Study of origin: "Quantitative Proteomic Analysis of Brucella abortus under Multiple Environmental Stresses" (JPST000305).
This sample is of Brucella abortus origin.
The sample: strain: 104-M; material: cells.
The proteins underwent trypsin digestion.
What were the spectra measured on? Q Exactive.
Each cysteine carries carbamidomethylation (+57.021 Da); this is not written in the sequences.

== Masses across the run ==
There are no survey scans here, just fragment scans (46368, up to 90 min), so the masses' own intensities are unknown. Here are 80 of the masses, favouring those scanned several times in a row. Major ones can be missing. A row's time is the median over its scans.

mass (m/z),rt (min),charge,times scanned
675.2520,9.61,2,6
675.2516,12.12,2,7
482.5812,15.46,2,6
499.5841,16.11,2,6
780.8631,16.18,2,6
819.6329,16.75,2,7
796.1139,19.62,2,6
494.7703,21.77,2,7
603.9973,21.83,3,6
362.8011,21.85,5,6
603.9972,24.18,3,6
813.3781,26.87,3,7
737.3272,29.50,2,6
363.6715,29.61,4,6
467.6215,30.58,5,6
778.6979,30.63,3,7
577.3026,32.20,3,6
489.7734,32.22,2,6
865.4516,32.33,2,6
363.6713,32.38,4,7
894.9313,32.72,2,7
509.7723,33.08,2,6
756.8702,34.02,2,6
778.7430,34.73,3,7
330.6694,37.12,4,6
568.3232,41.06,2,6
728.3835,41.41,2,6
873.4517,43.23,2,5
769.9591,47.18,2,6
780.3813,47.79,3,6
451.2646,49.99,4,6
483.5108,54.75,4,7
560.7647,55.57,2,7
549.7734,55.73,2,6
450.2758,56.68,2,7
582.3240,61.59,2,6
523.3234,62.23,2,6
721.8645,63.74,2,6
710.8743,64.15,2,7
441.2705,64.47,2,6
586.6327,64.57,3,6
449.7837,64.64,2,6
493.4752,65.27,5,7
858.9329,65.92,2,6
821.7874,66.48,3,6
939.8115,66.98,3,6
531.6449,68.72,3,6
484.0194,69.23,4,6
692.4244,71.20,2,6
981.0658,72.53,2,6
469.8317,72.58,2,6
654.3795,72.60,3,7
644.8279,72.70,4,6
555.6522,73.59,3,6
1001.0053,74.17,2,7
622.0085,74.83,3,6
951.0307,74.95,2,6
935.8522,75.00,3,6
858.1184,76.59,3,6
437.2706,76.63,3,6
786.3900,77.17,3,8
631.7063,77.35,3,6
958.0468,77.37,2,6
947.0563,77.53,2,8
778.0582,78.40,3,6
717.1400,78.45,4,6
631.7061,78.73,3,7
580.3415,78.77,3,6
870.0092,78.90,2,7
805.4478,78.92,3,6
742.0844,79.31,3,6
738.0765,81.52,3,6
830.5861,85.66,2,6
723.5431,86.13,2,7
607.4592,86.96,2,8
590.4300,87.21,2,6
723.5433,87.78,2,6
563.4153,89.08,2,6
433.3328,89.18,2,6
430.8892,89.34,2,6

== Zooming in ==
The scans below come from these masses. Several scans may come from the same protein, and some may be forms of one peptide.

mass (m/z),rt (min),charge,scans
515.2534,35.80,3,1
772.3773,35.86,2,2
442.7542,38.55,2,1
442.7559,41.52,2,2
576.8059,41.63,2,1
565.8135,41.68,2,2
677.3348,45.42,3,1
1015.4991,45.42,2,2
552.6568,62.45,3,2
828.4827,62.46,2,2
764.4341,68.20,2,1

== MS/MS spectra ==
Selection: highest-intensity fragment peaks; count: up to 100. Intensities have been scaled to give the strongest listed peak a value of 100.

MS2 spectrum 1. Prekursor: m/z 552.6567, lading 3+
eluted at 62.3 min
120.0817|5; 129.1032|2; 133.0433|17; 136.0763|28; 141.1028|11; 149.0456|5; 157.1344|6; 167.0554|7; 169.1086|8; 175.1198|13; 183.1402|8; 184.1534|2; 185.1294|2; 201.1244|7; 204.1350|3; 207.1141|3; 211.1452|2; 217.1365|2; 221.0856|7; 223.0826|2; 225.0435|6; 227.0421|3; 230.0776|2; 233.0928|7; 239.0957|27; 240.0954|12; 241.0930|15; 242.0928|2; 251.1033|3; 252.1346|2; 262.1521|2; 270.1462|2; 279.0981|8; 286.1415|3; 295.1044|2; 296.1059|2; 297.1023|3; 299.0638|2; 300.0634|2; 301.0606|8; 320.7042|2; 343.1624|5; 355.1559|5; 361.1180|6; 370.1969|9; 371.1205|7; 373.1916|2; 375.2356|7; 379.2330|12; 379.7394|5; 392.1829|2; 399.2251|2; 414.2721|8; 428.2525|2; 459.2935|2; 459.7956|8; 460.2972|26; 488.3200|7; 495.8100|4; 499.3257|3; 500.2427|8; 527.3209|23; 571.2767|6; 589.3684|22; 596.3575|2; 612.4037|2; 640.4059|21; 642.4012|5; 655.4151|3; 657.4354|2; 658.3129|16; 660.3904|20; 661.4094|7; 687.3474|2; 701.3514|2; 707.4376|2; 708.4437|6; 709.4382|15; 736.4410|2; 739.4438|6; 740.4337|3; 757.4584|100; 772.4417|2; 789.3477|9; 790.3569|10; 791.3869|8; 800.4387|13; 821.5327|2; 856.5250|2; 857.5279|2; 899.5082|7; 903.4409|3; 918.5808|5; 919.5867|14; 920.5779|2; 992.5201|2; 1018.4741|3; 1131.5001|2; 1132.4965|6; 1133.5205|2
Peptide matches:
* KLDAVICVPATLLSR - firm
Ion assignments:
- Imm-C(cam), 133.0433
- y1, 175.1198
- internal PAT-H2O, 252.1346
- y2, 262.1521
- internal PAT, 270.1462
- internal DAV, 286.1415
- b6^2+, 320.7042
- internal VIC, 373.1916
- y3, 375.2356
- y7^2+, 379.2330
- internal LDAV, 399.2251
- b4, 428.2525
- y4, 488.3200
- a5, 499.3257
- b5, 527.3209
- y5, 589.3684
- b6, 640.4059
- y6-H2O, 642.4012
- y7-H2O, 739.4438
- y7-NH3, 740.4337
- y7, 757.4584
- a7, 772.4417
- b7, 800.4387
- y8, 856.5250
- b8, 899.5082

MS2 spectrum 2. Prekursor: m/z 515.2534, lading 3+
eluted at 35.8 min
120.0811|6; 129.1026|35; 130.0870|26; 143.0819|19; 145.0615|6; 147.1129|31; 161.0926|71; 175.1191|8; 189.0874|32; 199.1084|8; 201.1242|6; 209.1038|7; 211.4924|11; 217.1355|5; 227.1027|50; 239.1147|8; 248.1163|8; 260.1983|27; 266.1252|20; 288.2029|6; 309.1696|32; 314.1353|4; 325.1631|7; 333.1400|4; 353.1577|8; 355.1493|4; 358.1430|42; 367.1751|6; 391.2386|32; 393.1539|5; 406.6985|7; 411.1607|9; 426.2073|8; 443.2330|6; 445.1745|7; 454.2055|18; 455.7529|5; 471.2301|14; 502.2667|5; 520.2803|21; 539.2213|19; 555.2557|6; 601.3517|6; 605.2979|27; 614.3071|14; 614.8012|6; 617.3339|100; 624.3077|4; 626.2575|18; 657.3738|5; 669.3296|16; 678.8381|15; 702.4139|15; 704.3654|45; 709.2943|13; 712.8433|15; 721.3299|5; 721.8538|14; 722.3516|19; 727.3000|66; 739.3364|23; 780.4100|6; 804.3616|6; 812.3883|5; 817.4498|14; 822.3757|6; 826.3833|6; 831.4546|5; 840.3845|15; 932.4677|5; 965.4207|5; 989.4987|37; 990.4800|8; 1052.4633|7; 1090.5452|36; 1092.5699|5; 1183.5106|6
Peptide matches:
* TSGAHTGDISPEMLK - firm
Ion assignments:
- y1-H2O, 129.1026
- y1-NH3, 130.0870
- internal SG, 145.0615
- y1, 147.1129
- a2, 161.0926
- b2, 189.0874
- internal PE-CO, 199.1084
- internal IS, 201.1242
- internal AH, 209.1038
- internal PE, 227.1027
- internal HT, 239.1147
- y2, 260.1983
- internal GAH, 266.1252
- y5^2+, 309.1696
- internal SPE, 314.1353
- internal SGAH, 353.1577
- b8-H2O^2+, 355.1493
- internal PEM, 358.1430
- internal GAHT, 367.1751
- y3, 391.2386
- internal HTGD, 411.1607
- a5, 426.2073
- internal SPEM, 445.1745
- b5, 454.2055
- internal PEML, 471.2301
- y4-H2O, 502.2667
- y4, 520.2803
- b6, 555.2557
- y11-H2O^2+, 605.2979
- y11^2+, 614.3071
- y5, 617.3339
- y13-H2O^2+, 669.3296
- y6, 704.3654
- b8-H2O, 709.2943
- y14-H2O^2+, 712.8433
- y14^2+, 721.8538
- y14^2+ isotope, 722.3516
- b8, 727.3000
- a9, 812.3883
- y7, 817.4498
- b9-H2O, 822.3757
- b9, 840.3845
- y9, 989.4987
- y10, 1090.5452

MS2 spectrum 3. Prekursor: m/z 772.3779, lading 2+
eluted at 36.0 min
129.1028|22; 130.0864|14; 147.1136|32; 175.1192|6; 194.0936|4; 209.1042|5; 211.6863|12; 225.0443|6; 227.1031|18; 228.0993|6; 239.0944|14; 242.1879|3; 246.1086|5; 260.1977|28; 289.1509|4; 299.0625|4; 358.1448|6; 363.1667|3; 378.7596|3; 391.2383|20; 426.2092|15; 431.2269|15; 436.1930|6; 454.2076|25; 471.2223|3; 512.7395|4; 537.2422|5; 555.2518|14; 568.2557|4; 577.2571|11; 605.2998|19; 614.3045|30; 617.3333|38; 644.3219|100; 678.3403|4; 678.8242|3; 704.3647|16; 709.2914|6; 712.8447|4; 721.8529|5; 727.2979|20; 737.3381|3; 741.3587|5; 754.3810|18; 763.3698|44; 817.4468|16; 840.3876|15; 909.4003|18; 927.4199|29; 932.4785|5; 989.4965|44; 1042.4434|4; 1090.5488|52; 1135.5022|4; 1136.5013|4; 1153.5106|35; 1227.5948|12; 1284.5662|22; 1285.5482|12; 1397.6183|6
Same neutral mass as scan 2, at another charge and at about the same time. The peaks in common include scan 2's y3, y5, y6, y7, y9, y10, y11^2+ and y14^2+.
Peptide matches:
* TSGAHTGDISPEMLK - firm
Ion assignments:
- y1-H2O, 129.1028
- y1-NH3, 130.0864
- y1, 147.1136
- internal AH, 209.1042
- internal PE, 227.1031
- b3-H2O, 228.0993
- y2-H2O, 242.1879
- b3, 246.1086
- y2, 260.1977
- internal PEM, 358.1448
- y3, 391.2383
- a5, 426.2092
- b5-H2O, 436.1930
- b5, 454.2076
- b11^2+, 512.7395
- b6-H2O, 537.2422
- b6, 555.2518
- b12-H2O^2+, 568.2557
- b12^2+, 577.2571
- y11-H2O^2+, 605.2998
- y11^2+, 614.3045
- y5, 617.3333
- y13^2+, 678.3403
- y6, 704.3647
- b8-H2O, 709.2914
- y14-H2O^2+, 712.8447
- y14^2+, 721.8529
- b8, 727.2979
- precursor-H2O^2+, 763.3698
- y7, 817.4468
- b9, 840.3876
- b10-H2O, 909.4003
- b10, 927.4199
- y8, 932.4785
- y9, 989.4965
- y10, 1090.5488
- b12-H2O, 1135.5022
- b12-H2O isotope, 1136.5013
- b12, 1153.5106
- y11, 1227.5948
- b13, 1284.5662
- b14, 1397.6183

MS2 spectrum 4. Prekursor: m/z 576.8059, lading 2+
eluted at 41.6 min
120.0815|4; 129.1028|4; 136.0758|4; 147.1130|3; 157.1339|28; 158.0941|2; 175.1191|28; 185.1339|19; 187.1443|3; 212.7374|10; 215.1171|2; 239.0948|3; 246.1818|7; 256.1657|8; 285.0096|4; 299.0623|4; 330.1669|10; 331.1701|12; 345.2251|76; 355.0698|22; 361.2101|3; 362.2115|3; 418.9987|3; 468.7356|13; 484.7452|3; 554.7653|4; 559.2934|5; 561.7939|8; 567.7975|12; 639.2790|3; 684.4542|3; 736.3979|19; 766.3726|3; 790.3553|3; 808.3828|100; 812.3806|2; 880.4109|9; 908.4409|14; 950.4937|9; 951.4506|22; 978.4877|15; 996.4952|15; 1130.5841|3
Peptide matches: no reliable match

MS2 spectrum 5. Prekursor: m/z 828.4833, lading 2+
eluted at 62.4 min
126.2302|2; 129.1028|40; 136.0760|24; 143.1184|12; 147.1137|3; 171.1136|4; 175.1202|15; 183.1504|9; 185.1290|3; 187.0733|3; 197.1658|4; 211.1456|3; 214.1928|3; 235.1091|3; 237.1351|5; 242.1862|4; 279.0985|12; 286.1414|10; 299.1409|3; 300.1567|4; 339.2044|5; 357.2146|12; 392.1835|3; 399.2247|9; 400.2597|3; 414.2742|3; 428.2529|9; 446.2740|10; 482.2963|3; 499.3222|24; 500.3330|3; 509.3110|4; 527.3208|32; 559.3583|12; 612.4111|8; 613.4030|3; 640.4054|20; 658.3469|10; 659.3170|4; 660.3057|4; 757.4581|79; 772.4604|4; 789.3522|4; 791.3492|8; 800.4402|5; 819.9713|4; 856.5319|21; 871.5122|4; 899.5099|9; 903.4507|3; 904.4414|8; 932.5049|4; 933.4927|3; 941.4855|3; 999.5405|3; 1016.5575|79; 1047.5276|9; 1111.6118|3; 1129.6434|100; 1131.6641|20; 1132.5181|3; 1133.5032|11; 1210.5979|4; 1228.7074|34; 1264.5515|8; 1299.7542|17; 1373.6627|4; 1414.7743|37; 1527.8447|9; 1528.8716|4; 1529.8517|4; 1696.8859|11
The same neutral mass as scan 1, in a different charge state and at about the same time. The peaks in common include scan 1's b4, b5, b6, b7, b8, y1, y7 and y8.
Peptide matches:
* KLDAVICVPATLLSR - firm
Ion assignments:
- y1, 175.1202
- internal DA, 187.0733
- a2, 214.1928
- b2, 242.1862
- internal DAV, 286.1414
- internal LDA, 300.1567
- b3-H2O, 339.2044
- b3, 357.2146
- internal LDAV, 399.2247
- a4, 400.2597
- b4, 428.2529
- a5, 499.3222
- b5-H2O, 509.3110
- b5, 527.3208
- a6, 612.4111
- b6, 640.4054
- y7, 757.4581
- b7, 800.4402
- precursor-NH3^2+, 819.9713
- y8, 856.5319
- a8, 871.5122
- b8, 899.5099
- y9-NH3, 999.5405
- y9, 1016.5575
- y10, 1129.6434
- y11, 1228.7074
- y12, 1299.7542
- y13, 1414.7743
- y14, 1527.8447
Probably mixed in: AVGESSEKPLLYYDCNVLGTLR (3+, m/z 828.76): b2 171.1136, y4 446.2740, y5 559.3583, y8 932.5049, y9 1047.5276, y10 1210.5979, y11 1373.6627, y14 1696.8859

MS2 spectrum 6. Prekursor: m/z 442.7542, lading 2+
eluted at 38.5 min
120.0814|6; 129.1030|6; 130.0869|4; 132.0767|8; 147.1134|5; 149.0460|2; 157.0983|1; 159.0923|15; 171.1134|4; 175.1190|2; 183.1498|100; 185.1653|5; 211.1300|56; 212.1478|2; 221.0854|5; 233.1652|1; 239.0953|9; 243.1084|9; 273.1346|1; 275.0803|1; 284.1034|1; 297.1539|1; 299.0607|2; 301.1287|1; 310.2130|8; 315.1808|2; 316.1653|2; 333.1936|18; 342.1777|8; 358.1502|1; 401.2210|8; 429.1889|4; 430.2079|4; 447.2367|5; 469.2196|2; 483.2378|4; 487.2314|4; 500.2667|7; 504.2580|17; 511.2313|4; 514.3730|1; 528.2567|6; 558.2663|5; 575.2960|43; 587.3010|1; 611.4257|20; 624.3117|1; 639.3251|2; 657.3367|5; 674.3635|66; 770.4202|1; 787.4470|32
Peptide matches:
* PLVAGNWK - firm
Ion assignments:
- y1-H2O, 129.1030
- y1-NH3, 130.0869
- y1, 147.1134
- Imm-W, 159.0923
- internal VA, 171.1134
- a2, 183.1498
- internal AGN, 243.1084
- internal NW-CO, 273.1346
- internal NW, 301.1287
- b3, 310.2130
- y2-H2O, 315.1808
- y2-NH3, 316.1653
- y2, 333.1936
- internal VAGN, 342.1777
- internal GNW, 358.1502
- internal AGNW, 429.1889
- y3-NH3, 430.2079
- y3, 447.2367
- y4-NH3, 487.2314
- y4, 504.2580
- y5-NH3, 558.2663
- y5, 575.2960
- y6-NH3, 657.3367
- y6, 674.3635
- y7-NH3, 770.4202
- y7, 787.4470

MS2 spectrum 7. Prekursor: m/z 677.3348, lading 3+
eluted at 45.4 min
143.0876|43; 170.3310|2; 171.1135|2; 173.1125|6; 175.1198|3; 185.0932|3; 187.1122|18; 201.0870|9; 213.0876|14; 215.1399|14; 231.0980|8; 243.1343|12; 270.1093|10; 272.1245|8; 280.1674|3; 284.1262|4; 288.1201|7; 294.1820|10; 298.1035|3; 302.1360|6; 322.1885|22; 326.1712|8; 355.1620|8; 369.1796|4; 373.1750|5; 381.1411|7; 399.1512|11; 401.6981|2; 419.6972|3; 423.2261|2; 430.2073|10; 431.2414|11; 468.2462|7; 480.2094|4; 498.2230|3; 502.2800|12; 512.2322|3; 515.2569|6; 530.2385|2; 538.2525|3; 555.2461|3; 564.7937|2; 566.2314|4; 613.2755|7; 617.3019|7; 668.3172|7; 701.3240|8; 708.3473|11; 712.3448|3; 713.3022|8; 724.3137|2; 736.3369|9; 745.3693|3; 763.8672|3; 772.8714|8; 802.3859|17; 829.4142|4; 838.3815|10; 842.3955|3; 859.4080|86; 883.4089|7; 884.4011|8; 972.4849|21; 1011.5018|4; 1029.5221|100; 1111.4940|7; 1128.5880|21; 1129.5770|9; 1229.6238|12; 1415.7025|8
Peptide matches:
* AAETLEGETVGLGGQDAHFK - firm
Ion assignments:
- internal GL, 171.1135
- internal AE, 201.0870
- internal ET-H2O, 213.0876
- internal TL, 215.1399
- internal ET, 231.0980
- internal LE, 243.1343
- internal GET-H2O, 270.1093
- b3, 272.1245
- internal AET-H2O, 284.1262
- internal GET, 288.1201
- y2, 294.1820
- internal AET, 302.1360
- b4-H2O, 355.1620
- b4, 373.1750
- y7^2+, 401.6981
- y8^2+, 430.2073
- y3, 431.2414
- b5-H2O, 468.2462
- y4, 502.2800
- y10^2+, 515.2569
- y11^2+, 564.7937
- y5, 617.3019
- y14^2+, 708.3473
- y6, 745.3693
- y15-H2O^2+, 763.8672
- y15^2+, 772.8714
- y7, 802.3859
- y16^2+, 829.4142
- y8-NH3, 842.3955
- y8, 859.4080
- b9-H2O, 884.4011
- y9, 972.4849
- y10-H2O, 1011.5018
- y10, 1029.5221
- y11, 1128.5880
- y12, 1229.6238
- y14, 1415.7025

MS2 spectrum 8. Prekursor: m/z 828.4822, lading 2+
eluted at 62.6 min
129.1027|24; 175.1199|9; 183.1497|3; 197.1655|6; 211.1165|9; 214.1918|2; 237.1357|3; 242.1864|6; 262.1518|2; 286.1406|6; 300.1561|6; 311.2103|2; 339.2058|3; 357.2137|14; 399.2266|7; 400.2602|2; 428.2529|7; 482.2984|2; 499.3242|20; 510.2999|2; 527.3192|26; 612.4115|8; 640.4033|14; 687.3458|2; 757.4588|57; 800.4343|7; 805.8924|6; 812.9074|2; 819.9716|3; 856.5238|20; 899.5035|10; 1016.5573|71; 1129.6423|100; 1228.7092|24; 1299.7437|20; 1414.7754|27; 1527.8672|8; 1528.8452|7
The same neutral mass as scan 1, in a different charge state and at about the same time. The peaks in common include that scan's b5, b6, b7, b8, y1, y2, y7 and y8.
Peptide matches:
* KLDAVICVPATLLSR - firm
Ion assignments:
- y1, 175.1199
- a2, 214.1918
- b2, 242.1864
- y2, 262.1518
- internal DAV, 286.1406
- internal LDA, 300.1561
- b3-H2O, 339.2058
- b3, 357.2137
- internal LDAV, 399.2266
- b4, 428.2529
- a5, 499.3242
- b5, 527.3192
- a6, 612.4115
- b6, 640.4033
- y7, 757.4588
- b7, 800.4343
- precursor-NH3^2+, 819.9716
- y8, 856.5238
- b8, 899.5035
- y9, 1016.5573
- y10, 1129.6423
- y11, 1228.7092
- y12, 1299.7437
- y13, 1414.7754
- y14, 1527.8672

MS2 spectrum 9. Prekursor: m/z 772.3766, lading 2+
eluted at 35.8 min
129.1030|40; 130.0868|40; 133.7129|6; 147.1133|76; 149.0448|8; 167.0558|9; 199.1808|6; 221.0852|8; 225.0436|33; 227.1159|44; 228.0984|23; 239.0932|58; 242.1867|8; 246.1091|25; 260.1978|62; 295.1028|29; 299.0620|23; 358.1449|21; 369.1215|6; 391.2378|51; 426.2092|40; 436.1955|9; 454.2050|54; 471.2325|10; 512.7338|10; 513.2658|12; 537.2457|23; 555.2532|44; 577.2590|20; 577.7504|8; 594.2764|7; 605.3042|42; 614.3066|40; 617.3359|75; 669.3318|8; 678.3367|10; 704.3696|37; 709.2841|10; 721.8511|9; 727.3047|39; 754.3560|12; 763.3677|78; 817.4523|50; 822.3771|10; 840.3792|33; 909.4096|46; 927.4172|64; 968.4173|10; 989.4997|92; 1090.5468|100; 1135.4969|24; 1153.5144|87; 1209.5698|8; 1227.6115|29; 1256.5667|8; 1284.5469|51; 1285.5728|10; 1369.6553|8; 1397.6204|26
The same neutral mass as scan 2, at another charge and at about the same time. Recurring here: that scan's y3, y5, y6, y7, y9, y10, y11^2+ and y14^2+.
Peptide matches:
* TSGAHTGDISPEMLK - firm
Ion assignments:
- y1-H2O, 129.1030
- y1-NH3, 130.0868
- y1, 147.1133
- b3-H2O, 228.0984
- y2-H2O, 242.1867
- b3, 246.1091
- y2, 260.1978
- internal PEM, 358.1449
- y3, 391.2378
- a5, 426.2092
- b5-H2O, 436.1955
- b5, 454.2050
- b11^2+, 512.7338
- b6-H2O, 537.2457
- b6, 555.2532
- b12^2+, 577.2590
- y11-H2O^2+, 605.3042
- y11^2+, 614.3066
- y5, 617.3359
- y13-H2O^2+, 669.3318
- y13^2+, 678.3367
- y6, 704.3696
- b8-H2O, 709.2841
- y14^2+, 721.8511
- b8, 727.3047
- precursor-H2O^2+, 763.3677
- y7, 817.4523
- b9-H2O, 822.3771
- b9, 840.3792
- b10-H2O, 909.4096
- b10, 927.4172
- y9, 989.4997
- y10, 1090.5468
- b12-H2O, 1135.4969
- b12, 1153.5144
- y11, 1227.6115
- a13, 1256.5667
- b13, 1284.5469

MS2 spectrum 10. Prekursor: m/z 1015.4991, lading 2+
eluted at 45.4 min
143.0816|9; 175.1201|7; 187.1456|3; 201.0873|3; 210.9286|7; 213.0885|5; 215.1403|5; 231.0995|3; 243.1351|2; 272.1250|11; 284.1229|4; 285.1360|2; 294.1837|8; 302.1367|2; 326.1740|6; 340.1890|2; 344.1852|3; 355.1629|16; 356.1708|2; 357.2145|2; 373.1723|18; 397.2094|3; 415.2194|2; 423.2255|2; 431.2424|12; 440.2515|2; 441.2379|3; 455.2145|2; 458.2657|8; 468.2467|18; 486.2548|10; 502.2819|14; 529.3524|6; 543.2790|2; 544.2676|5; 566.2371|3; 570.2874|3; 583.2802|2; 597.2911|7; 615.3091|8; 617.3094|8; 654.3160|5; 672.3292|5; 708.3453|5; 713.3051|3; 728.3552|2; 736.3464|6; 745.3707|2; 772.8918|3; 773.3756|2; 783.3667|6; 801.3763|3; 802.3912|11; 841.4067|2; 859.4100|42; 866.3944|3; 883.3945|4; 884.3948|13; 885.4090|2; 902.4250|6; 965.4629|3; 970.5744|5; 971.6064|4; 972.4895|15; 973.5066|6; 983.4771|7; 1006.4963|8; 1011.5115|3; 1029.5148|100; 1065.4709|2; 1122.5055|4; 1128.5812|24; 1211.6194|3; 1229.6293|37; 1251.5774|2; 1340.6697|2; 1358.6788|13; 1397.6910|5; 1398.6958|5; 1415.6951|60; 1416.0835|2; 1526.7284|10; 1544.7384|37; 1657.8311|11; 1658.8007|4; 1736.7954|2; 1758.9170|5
Same neutral mass as scan 7, at another charge and at about the same time. The peaks in common include that scan's y7, y8, y9, y10, y11, y12, y14 and y14^2+.
Peptide matches:
* AAETLEGETVGLGGQDAHFK - firm
Ion assignments:
- b2, 143.0816
- internal TL-CO, 187.1456
- internal AE, 201.0873
- internal ET-H2O, 213.0885
- internal TL, 215.1403
- internal ET, 231.0995
- internal LE, 243.1351
- b3, 272.1250
- internal AET-H2O, 284.1229
- internal HF, 285.1360
- y2, 294.1837
- internal AET, 302.1367
- internal ETL-H2O, 326.1740
- internal ETL, 344.1852
- b4-H2O, 355.1629
- internal AHF, 356.1708
- b4, 373.1723
- internal AETL, 415.2194
- y3, 431.2424
- a5, 458.2657
- b5-H2O, 468.2467
- b5, 486.2548
- y4, 502.2819
- b6-H2O, 597.2911
- b6, 615.3091
- y5, 617.3094
- b7-H2O, 654.3160
- b7, 672.3292
- y14^2+, 708.3453
- y6, 745.3707
- a8, 773.3756
- b8-H2O, 783.3667
- b8, 801.3763
- y7, 802.3912
- y8-H2O, 841.4067
- y8, 859.4100
- b9-H2O, 884.3948
- b9, 902.4250
- y9, 972.4895
- b10-H2O, 983.4771
- precursor-H2O^2+, 1006.4963
- y10-H2O, 1011.5115
- y10, 1029.5148
- y11, 1128.5812
- y12-H2O, 1211.6194
- y12, 1229.6293
- y13-H2O, 1340.6697
- y13, 1358.6788
- y14-H2O, 1397.6910
- y14-H2O isotope, 1398.6958
- y14, 1415.6951
- y15-H2O, 1526.7284
- y15, 1544.7384
- y16, 1657.8311
- b18, 1736.7954

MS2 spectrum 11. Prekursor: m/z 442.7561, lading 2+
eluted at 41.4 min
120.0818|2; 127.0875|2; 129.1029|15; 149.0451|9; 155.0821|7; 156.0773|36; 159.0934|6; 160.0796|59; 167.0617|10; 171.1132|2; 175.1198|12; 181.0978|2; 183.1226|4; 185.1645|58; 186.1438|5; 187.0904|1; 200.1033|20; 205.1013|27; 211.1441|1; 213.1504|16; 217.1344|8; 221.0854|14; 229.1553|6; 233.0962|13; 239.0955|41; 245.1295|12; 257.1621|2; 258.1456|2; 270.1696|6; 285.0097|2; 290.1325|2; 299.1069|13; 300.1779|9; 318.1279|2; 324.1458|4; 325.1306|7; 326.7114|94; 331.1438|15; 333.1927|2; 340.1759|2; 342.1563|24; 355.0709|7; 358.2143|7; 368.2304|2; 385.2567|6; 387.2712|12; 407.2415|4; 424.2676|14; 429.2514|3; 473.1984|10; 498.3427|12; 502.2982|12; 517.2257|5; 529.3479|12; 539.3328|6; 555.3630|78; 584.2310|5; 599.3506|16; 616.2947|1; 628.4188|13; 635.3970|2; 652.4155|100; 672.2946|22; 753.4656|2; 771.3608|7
Peptide matches:
* MTPGIRPL - firm
Ion assignments:
- a2, 205.1013
- y2-H2O, 211.1441
- y2, 229.1553
- b2, 233.0962
- y6^2+, 326.7114
- y3-NH3, 368.2304
- y3, 385.2567
- internal PGIR, 424.2676
- y4, 498.3427
- y5, 555.3630
- y6, 652.4155
- y7, 753.4656

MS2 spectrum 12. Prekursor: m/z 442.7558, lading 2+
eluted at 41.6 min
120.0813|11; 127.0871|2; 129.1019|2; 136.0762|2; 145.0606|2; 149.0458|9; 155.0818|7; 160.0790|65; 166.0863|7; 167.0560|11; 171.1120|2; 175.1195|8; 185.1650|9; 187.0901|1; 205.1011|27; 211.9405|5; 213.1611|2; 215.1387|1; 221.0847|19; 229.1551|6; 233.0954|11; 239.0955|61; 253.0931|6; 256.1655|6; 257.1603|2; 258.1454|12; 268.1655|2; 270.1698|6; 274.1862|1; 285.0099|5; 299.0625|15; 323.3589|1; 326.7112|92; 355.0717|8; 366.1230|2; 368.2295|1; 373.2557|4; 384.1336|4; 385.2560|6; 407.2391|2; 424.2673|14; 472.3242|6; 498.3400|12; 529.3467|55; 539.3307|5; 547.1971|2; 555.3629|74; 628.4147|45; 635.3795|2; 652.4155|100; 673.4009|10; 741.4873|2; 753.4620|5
Same precursor as scan 11 and at about the same time. The peaks in common include scan 11's b2, y2, y3, y4, y5, y6, y6^2+ and y7.
Peptide matches:
* MTPGIRPL - firm
Ion assignments:
- internal PG-CO, 127.0871
- internal PG, 155.0818
- internal GI, 171.1120
- a2, 205.1011
- y2, 229.1551
- b2, 233.0954
- internal PGI, 268.1655
- y6^2+, 326.7112
- y3-NH3, 368.2295
- y3, 385.2560
- internal PGIR, 424.2673
- y4, 498.3400
- y5, 555.3629
- y6, 652.4155
- y7, 753.4620

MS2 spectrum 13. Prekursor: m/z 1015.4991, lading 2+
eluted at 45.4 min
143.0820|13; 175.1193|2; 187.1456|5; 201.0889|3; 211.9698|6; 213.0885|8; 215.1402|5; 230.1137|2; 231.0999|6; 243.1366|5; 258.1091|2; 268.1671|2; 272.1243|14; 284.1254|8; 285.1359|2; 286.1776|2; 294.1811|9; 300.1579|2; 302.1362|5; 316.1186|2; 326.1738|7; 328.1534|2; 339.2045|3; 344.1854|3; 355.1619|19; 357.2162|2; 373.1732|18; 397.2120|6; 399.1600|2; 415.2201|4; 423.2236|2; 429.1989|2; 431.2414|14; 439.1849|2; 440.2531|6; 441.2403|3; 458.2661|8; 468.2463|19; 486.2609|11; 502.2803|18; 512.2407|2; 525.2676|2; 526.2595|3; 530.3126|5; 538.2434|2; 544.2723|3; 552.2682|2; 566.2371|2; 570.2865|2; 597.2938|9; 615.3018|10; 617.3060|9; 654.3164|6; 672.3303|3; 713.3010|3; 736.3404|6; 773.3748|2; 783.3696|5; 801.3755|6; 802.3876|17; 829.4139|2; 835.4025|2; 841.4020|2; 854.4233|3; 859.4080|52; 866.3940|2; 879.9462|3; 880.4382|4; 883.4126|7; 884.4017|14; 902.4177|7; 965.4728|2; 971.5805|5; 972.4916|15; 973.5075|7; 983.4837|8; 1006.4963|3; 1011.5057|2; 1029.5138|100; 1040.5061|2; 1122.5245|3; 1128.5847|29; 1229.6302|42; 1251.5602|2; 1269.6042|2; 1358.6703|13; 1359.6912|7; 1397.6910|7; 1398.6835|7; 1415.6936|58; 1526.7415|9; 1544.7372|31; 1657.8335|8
The same precursor as scan 10 and at about the same time. Shared peaks include that scan's y9, y10, y11, y12, y13, y14, y15 and y16.
Peptide matches:
* AAETLEGETVGLGGQDAHFK - firm
Ion assignments:
- b2, 143.0820
- internal TL-CO, 187.1456
- internal AE, 201.0889
- internal ET-H2O, 213.0885
- internal TL, 215.1402
- internal ET, 231.0999
- internal LE, 243.1366
- b3, 272.1243
- internal AET-H2O, 284.1254
- internal HF, 285.1359
- y2, 294.1811
- internal LEG, 300.1579
- internal AET, 302.1362
- internal ETL-H2O, 326.1738
- internal ETL, 344.1854
- b4-H2O, 355.1619
- b4, 373.1732
- internal AETL, 415.2201
- internal LEGE, 429.1989
- y3, 431.2414
- a5, 458.2661
- b5-H2O, 468.2463
- b5, 486.2609
- y4, 502.2803
- b6-H2O, 597.2938
- b6, 615.3018
- y5, 617.3060
- b7-H2O, 654.3164
- y7, 802.3876
- y16^2+, 829.4139
- y8-H2O, 841.4020
- y8, 859.4080
- y17^2+, 879.9462
- b9-H2O, 884.4017
- b9, 902.4177
- y9, 972.4916
- precursor-H2O^2+, 1006.4963
- y10-H2O, 1011.5057
- y10, 1029.5138
- y11, 1128.5847
- y12, 1229.6302
- y13, 1358.6703
- y14-H2O, 1397.6910
- y14-NH3, 1398.6835
- y14, 1415.6936
- y15-H2O, 1526.7415
- y15, 1544.7372
- y16, 1657.8335

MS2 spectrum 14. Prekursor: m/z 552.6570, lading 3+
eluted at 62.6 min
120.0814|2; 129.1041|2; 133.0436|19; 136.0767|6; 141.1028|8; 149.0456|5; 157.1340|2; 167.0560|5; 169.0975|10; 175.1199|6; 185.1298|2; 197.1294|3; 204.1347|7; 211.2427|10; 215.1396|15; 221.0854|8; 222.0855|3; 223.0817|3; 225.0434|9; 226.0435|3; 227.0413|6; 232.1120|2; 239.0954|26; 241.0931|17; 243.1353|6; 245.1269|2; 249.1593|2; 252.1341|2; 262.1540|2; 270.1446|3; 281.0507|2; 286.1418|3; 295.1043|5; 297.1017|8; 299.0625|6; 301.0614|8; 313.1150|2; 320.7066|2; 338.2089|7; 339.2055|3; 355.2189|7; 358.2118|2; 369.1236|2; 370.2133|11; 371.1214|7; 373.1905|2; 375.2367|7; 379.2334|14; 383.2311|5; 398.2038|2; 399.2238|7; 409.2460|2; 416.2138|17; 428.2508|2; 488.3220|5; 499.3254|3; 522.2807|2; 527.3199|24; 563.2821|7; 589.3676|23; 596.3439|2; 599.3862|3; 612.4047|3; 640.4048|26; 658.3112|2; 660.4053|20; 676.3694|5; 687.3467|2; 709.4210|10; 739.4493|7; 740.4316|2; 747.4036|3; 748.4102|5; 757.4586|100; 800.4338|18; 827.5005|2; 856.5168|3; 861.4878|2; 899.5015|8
Same neutral mass as scan 8, in a different charge state and at about the same time. The peaks in common include that scan's b5, b6, b7, b8, y1, y2, y7 and y8.
Peptide matches:
* KLDAVICVPATLLSR - firm
Ion assignments:
- Imm-C(cam), 133.0436
- internal PA-CO, 141.1028
- internal PA, 169.0975
- y1, 175.1199
- internal VP, 197.1294
- internal TL, 215.1396
- y2-NH3, 245.1269
- internal PAT-H2O, 252.1341
- y2, 262.1540
- internal PAT, 270.1446
- internal DAV, 286.1418
- b6^2+, 320.7066
- b3-H2O, 339.2055
- y3-NH3, 358.2118
- internal VIC, 373.1905
- y3, 375.2367
- y7^2+, 379.2334
- internal PATL, 383.2311
- internal LDAV, 399.2238
- b4, 428.2508
- y4, 488.3220
- a5, 499.3254
- b5, 527.3199
- y5, 589.3676
- b6, 640.4048
- y6, 660.4053
- y7-H2O, 739.4493
- y7-NH3, 740.4316
- y7, 757.4586
- b7, 800.4338
- y8, 856.5168
- b8, 899.5015

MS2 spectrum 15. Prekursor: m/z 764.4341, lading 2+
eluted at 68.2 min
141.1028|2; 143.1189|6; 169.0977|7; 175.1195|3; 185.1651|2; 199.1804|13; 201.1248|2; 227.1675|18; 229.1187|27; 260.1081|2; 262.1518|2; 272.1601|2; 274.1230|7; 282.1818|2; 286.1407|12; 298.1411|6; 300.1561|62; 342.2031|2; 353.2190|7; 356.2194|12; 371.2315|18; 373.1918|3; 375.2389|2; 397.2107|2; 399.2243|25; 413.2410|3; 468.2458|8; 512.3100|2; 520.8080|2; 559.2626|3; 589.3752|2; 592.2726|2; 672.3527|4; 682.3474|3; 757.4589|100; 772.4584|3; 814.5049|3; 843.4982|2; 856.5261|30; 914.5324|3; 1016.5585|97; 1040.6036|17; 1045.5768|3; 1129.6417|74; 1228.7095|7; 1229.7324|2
Compared with scan 1, this peptide measures about 128.09 Da lighter. Shared peaks include scan 1's y1, y2, y3, y7 and y8. Shifted by that mass: that scan's b4 to 300.1561 (b3 here), b5 to 399.2243 (b4 here), b6 to 512.3100 (b5 here).
Peptide matches:
* LDAVICVPATLLSR - firm
Ion assignments:
- internal PA-CO, 141.1028
- internal PA, 169.0977
- y1, 175.1195
- a2, 201.1248
- b2, 229.1187
- internal CV, 260.1081
- y2, 262.1518
- a3, 272.1601
- internal IC, 274.1230
- internal DAV, 286.1407
- b3, 300.1561
- a4, 371.2315
- internal VIC, 373.1918
- y3, 375.2389
- b4, 399.2243
- b5, 512.3100
- y7, 757.4589
- y8, 856.5261
- y9, 1016.5585
- y10, 1129.6417
- y11, 1228.7095

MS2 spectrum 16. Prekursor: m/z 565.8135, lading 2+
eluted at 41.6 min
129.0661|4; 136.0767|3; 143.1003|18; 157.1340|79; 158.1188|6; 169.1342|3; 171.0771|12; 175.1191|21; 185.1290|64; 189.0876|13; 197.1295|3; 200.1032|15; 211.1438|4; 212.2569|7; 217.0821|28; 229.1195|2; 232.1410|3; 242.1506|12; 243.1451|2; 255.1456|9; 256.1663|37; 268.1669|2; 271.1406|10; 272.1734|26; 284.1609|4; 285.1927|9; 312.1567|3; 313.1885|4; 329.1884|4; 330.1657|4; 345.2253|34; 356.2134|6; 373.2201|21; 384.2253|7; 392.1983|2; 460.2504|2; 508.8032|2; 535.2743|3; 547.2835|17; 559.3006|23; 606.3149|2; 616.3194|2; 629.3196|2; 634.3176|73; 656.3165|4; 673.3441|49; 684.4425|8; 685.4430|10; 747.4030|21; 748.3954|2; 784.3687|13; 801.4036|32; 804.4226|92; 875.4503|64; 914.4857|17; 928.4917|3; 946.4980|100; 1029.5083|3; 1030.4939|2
Peptide matches:
* AIAAGLSSDLGR - firm
Ion assignments:
- internal AG, 129.0661
- a2, 157.1340
- y1, 175.1191
- b2, 185.1290
- internal AAG, 200.1032
- internal DL, 229.1195
- y2, 232.1410
- internal AGL, 242.1506
- b3, 256.1663
- internal IAAG, 313.1885
- y3, 345.2253
- b5, 384.2253
- y4, 460.2504
- y5, 547.2835
- y6, 634.3176
- y7, 747.4030
- y8, 804.4226
- y10-H2O, 928.4917
- y10, 946.4980

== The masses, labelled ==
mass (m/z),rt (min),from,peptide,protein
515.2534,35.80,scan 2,TSGAHTGDISPEMLK,tpiA
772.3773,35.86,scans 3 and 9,TSGAHTGDISPEMLK,tpiA
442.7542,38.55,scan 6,PLVAGNWK,tpiA
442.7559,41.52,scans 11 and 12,MTPGIRPL,tpiA
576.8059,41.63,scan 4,unassigned,-
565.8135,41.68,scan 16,AIAAGLSSDLGR,tpiA
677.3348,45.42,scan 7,AAETLEGETVGLGGQDAHFK,tpiA
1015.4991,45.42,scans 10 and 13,AAETLEGETVGLGGQDAHFK,tpiA
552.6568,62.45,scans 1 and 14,KLDAVICVPATLLSR,tpiA
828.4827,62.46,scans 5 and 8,KLDAVICVPATLLSR,tpiA
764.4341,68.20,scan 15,LDAVICVPATLLSR,tpiA

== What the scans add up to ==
- Scans 1, 2, 3, 5, 6, 7, 8, 9, 10, 11, 12, 13, 14, 15 and 16: 7 peptides of Triosephosphate isomerase (tpiA, Q57D01). These scans cover residues 1-14 and 27-88 of its 254 residues.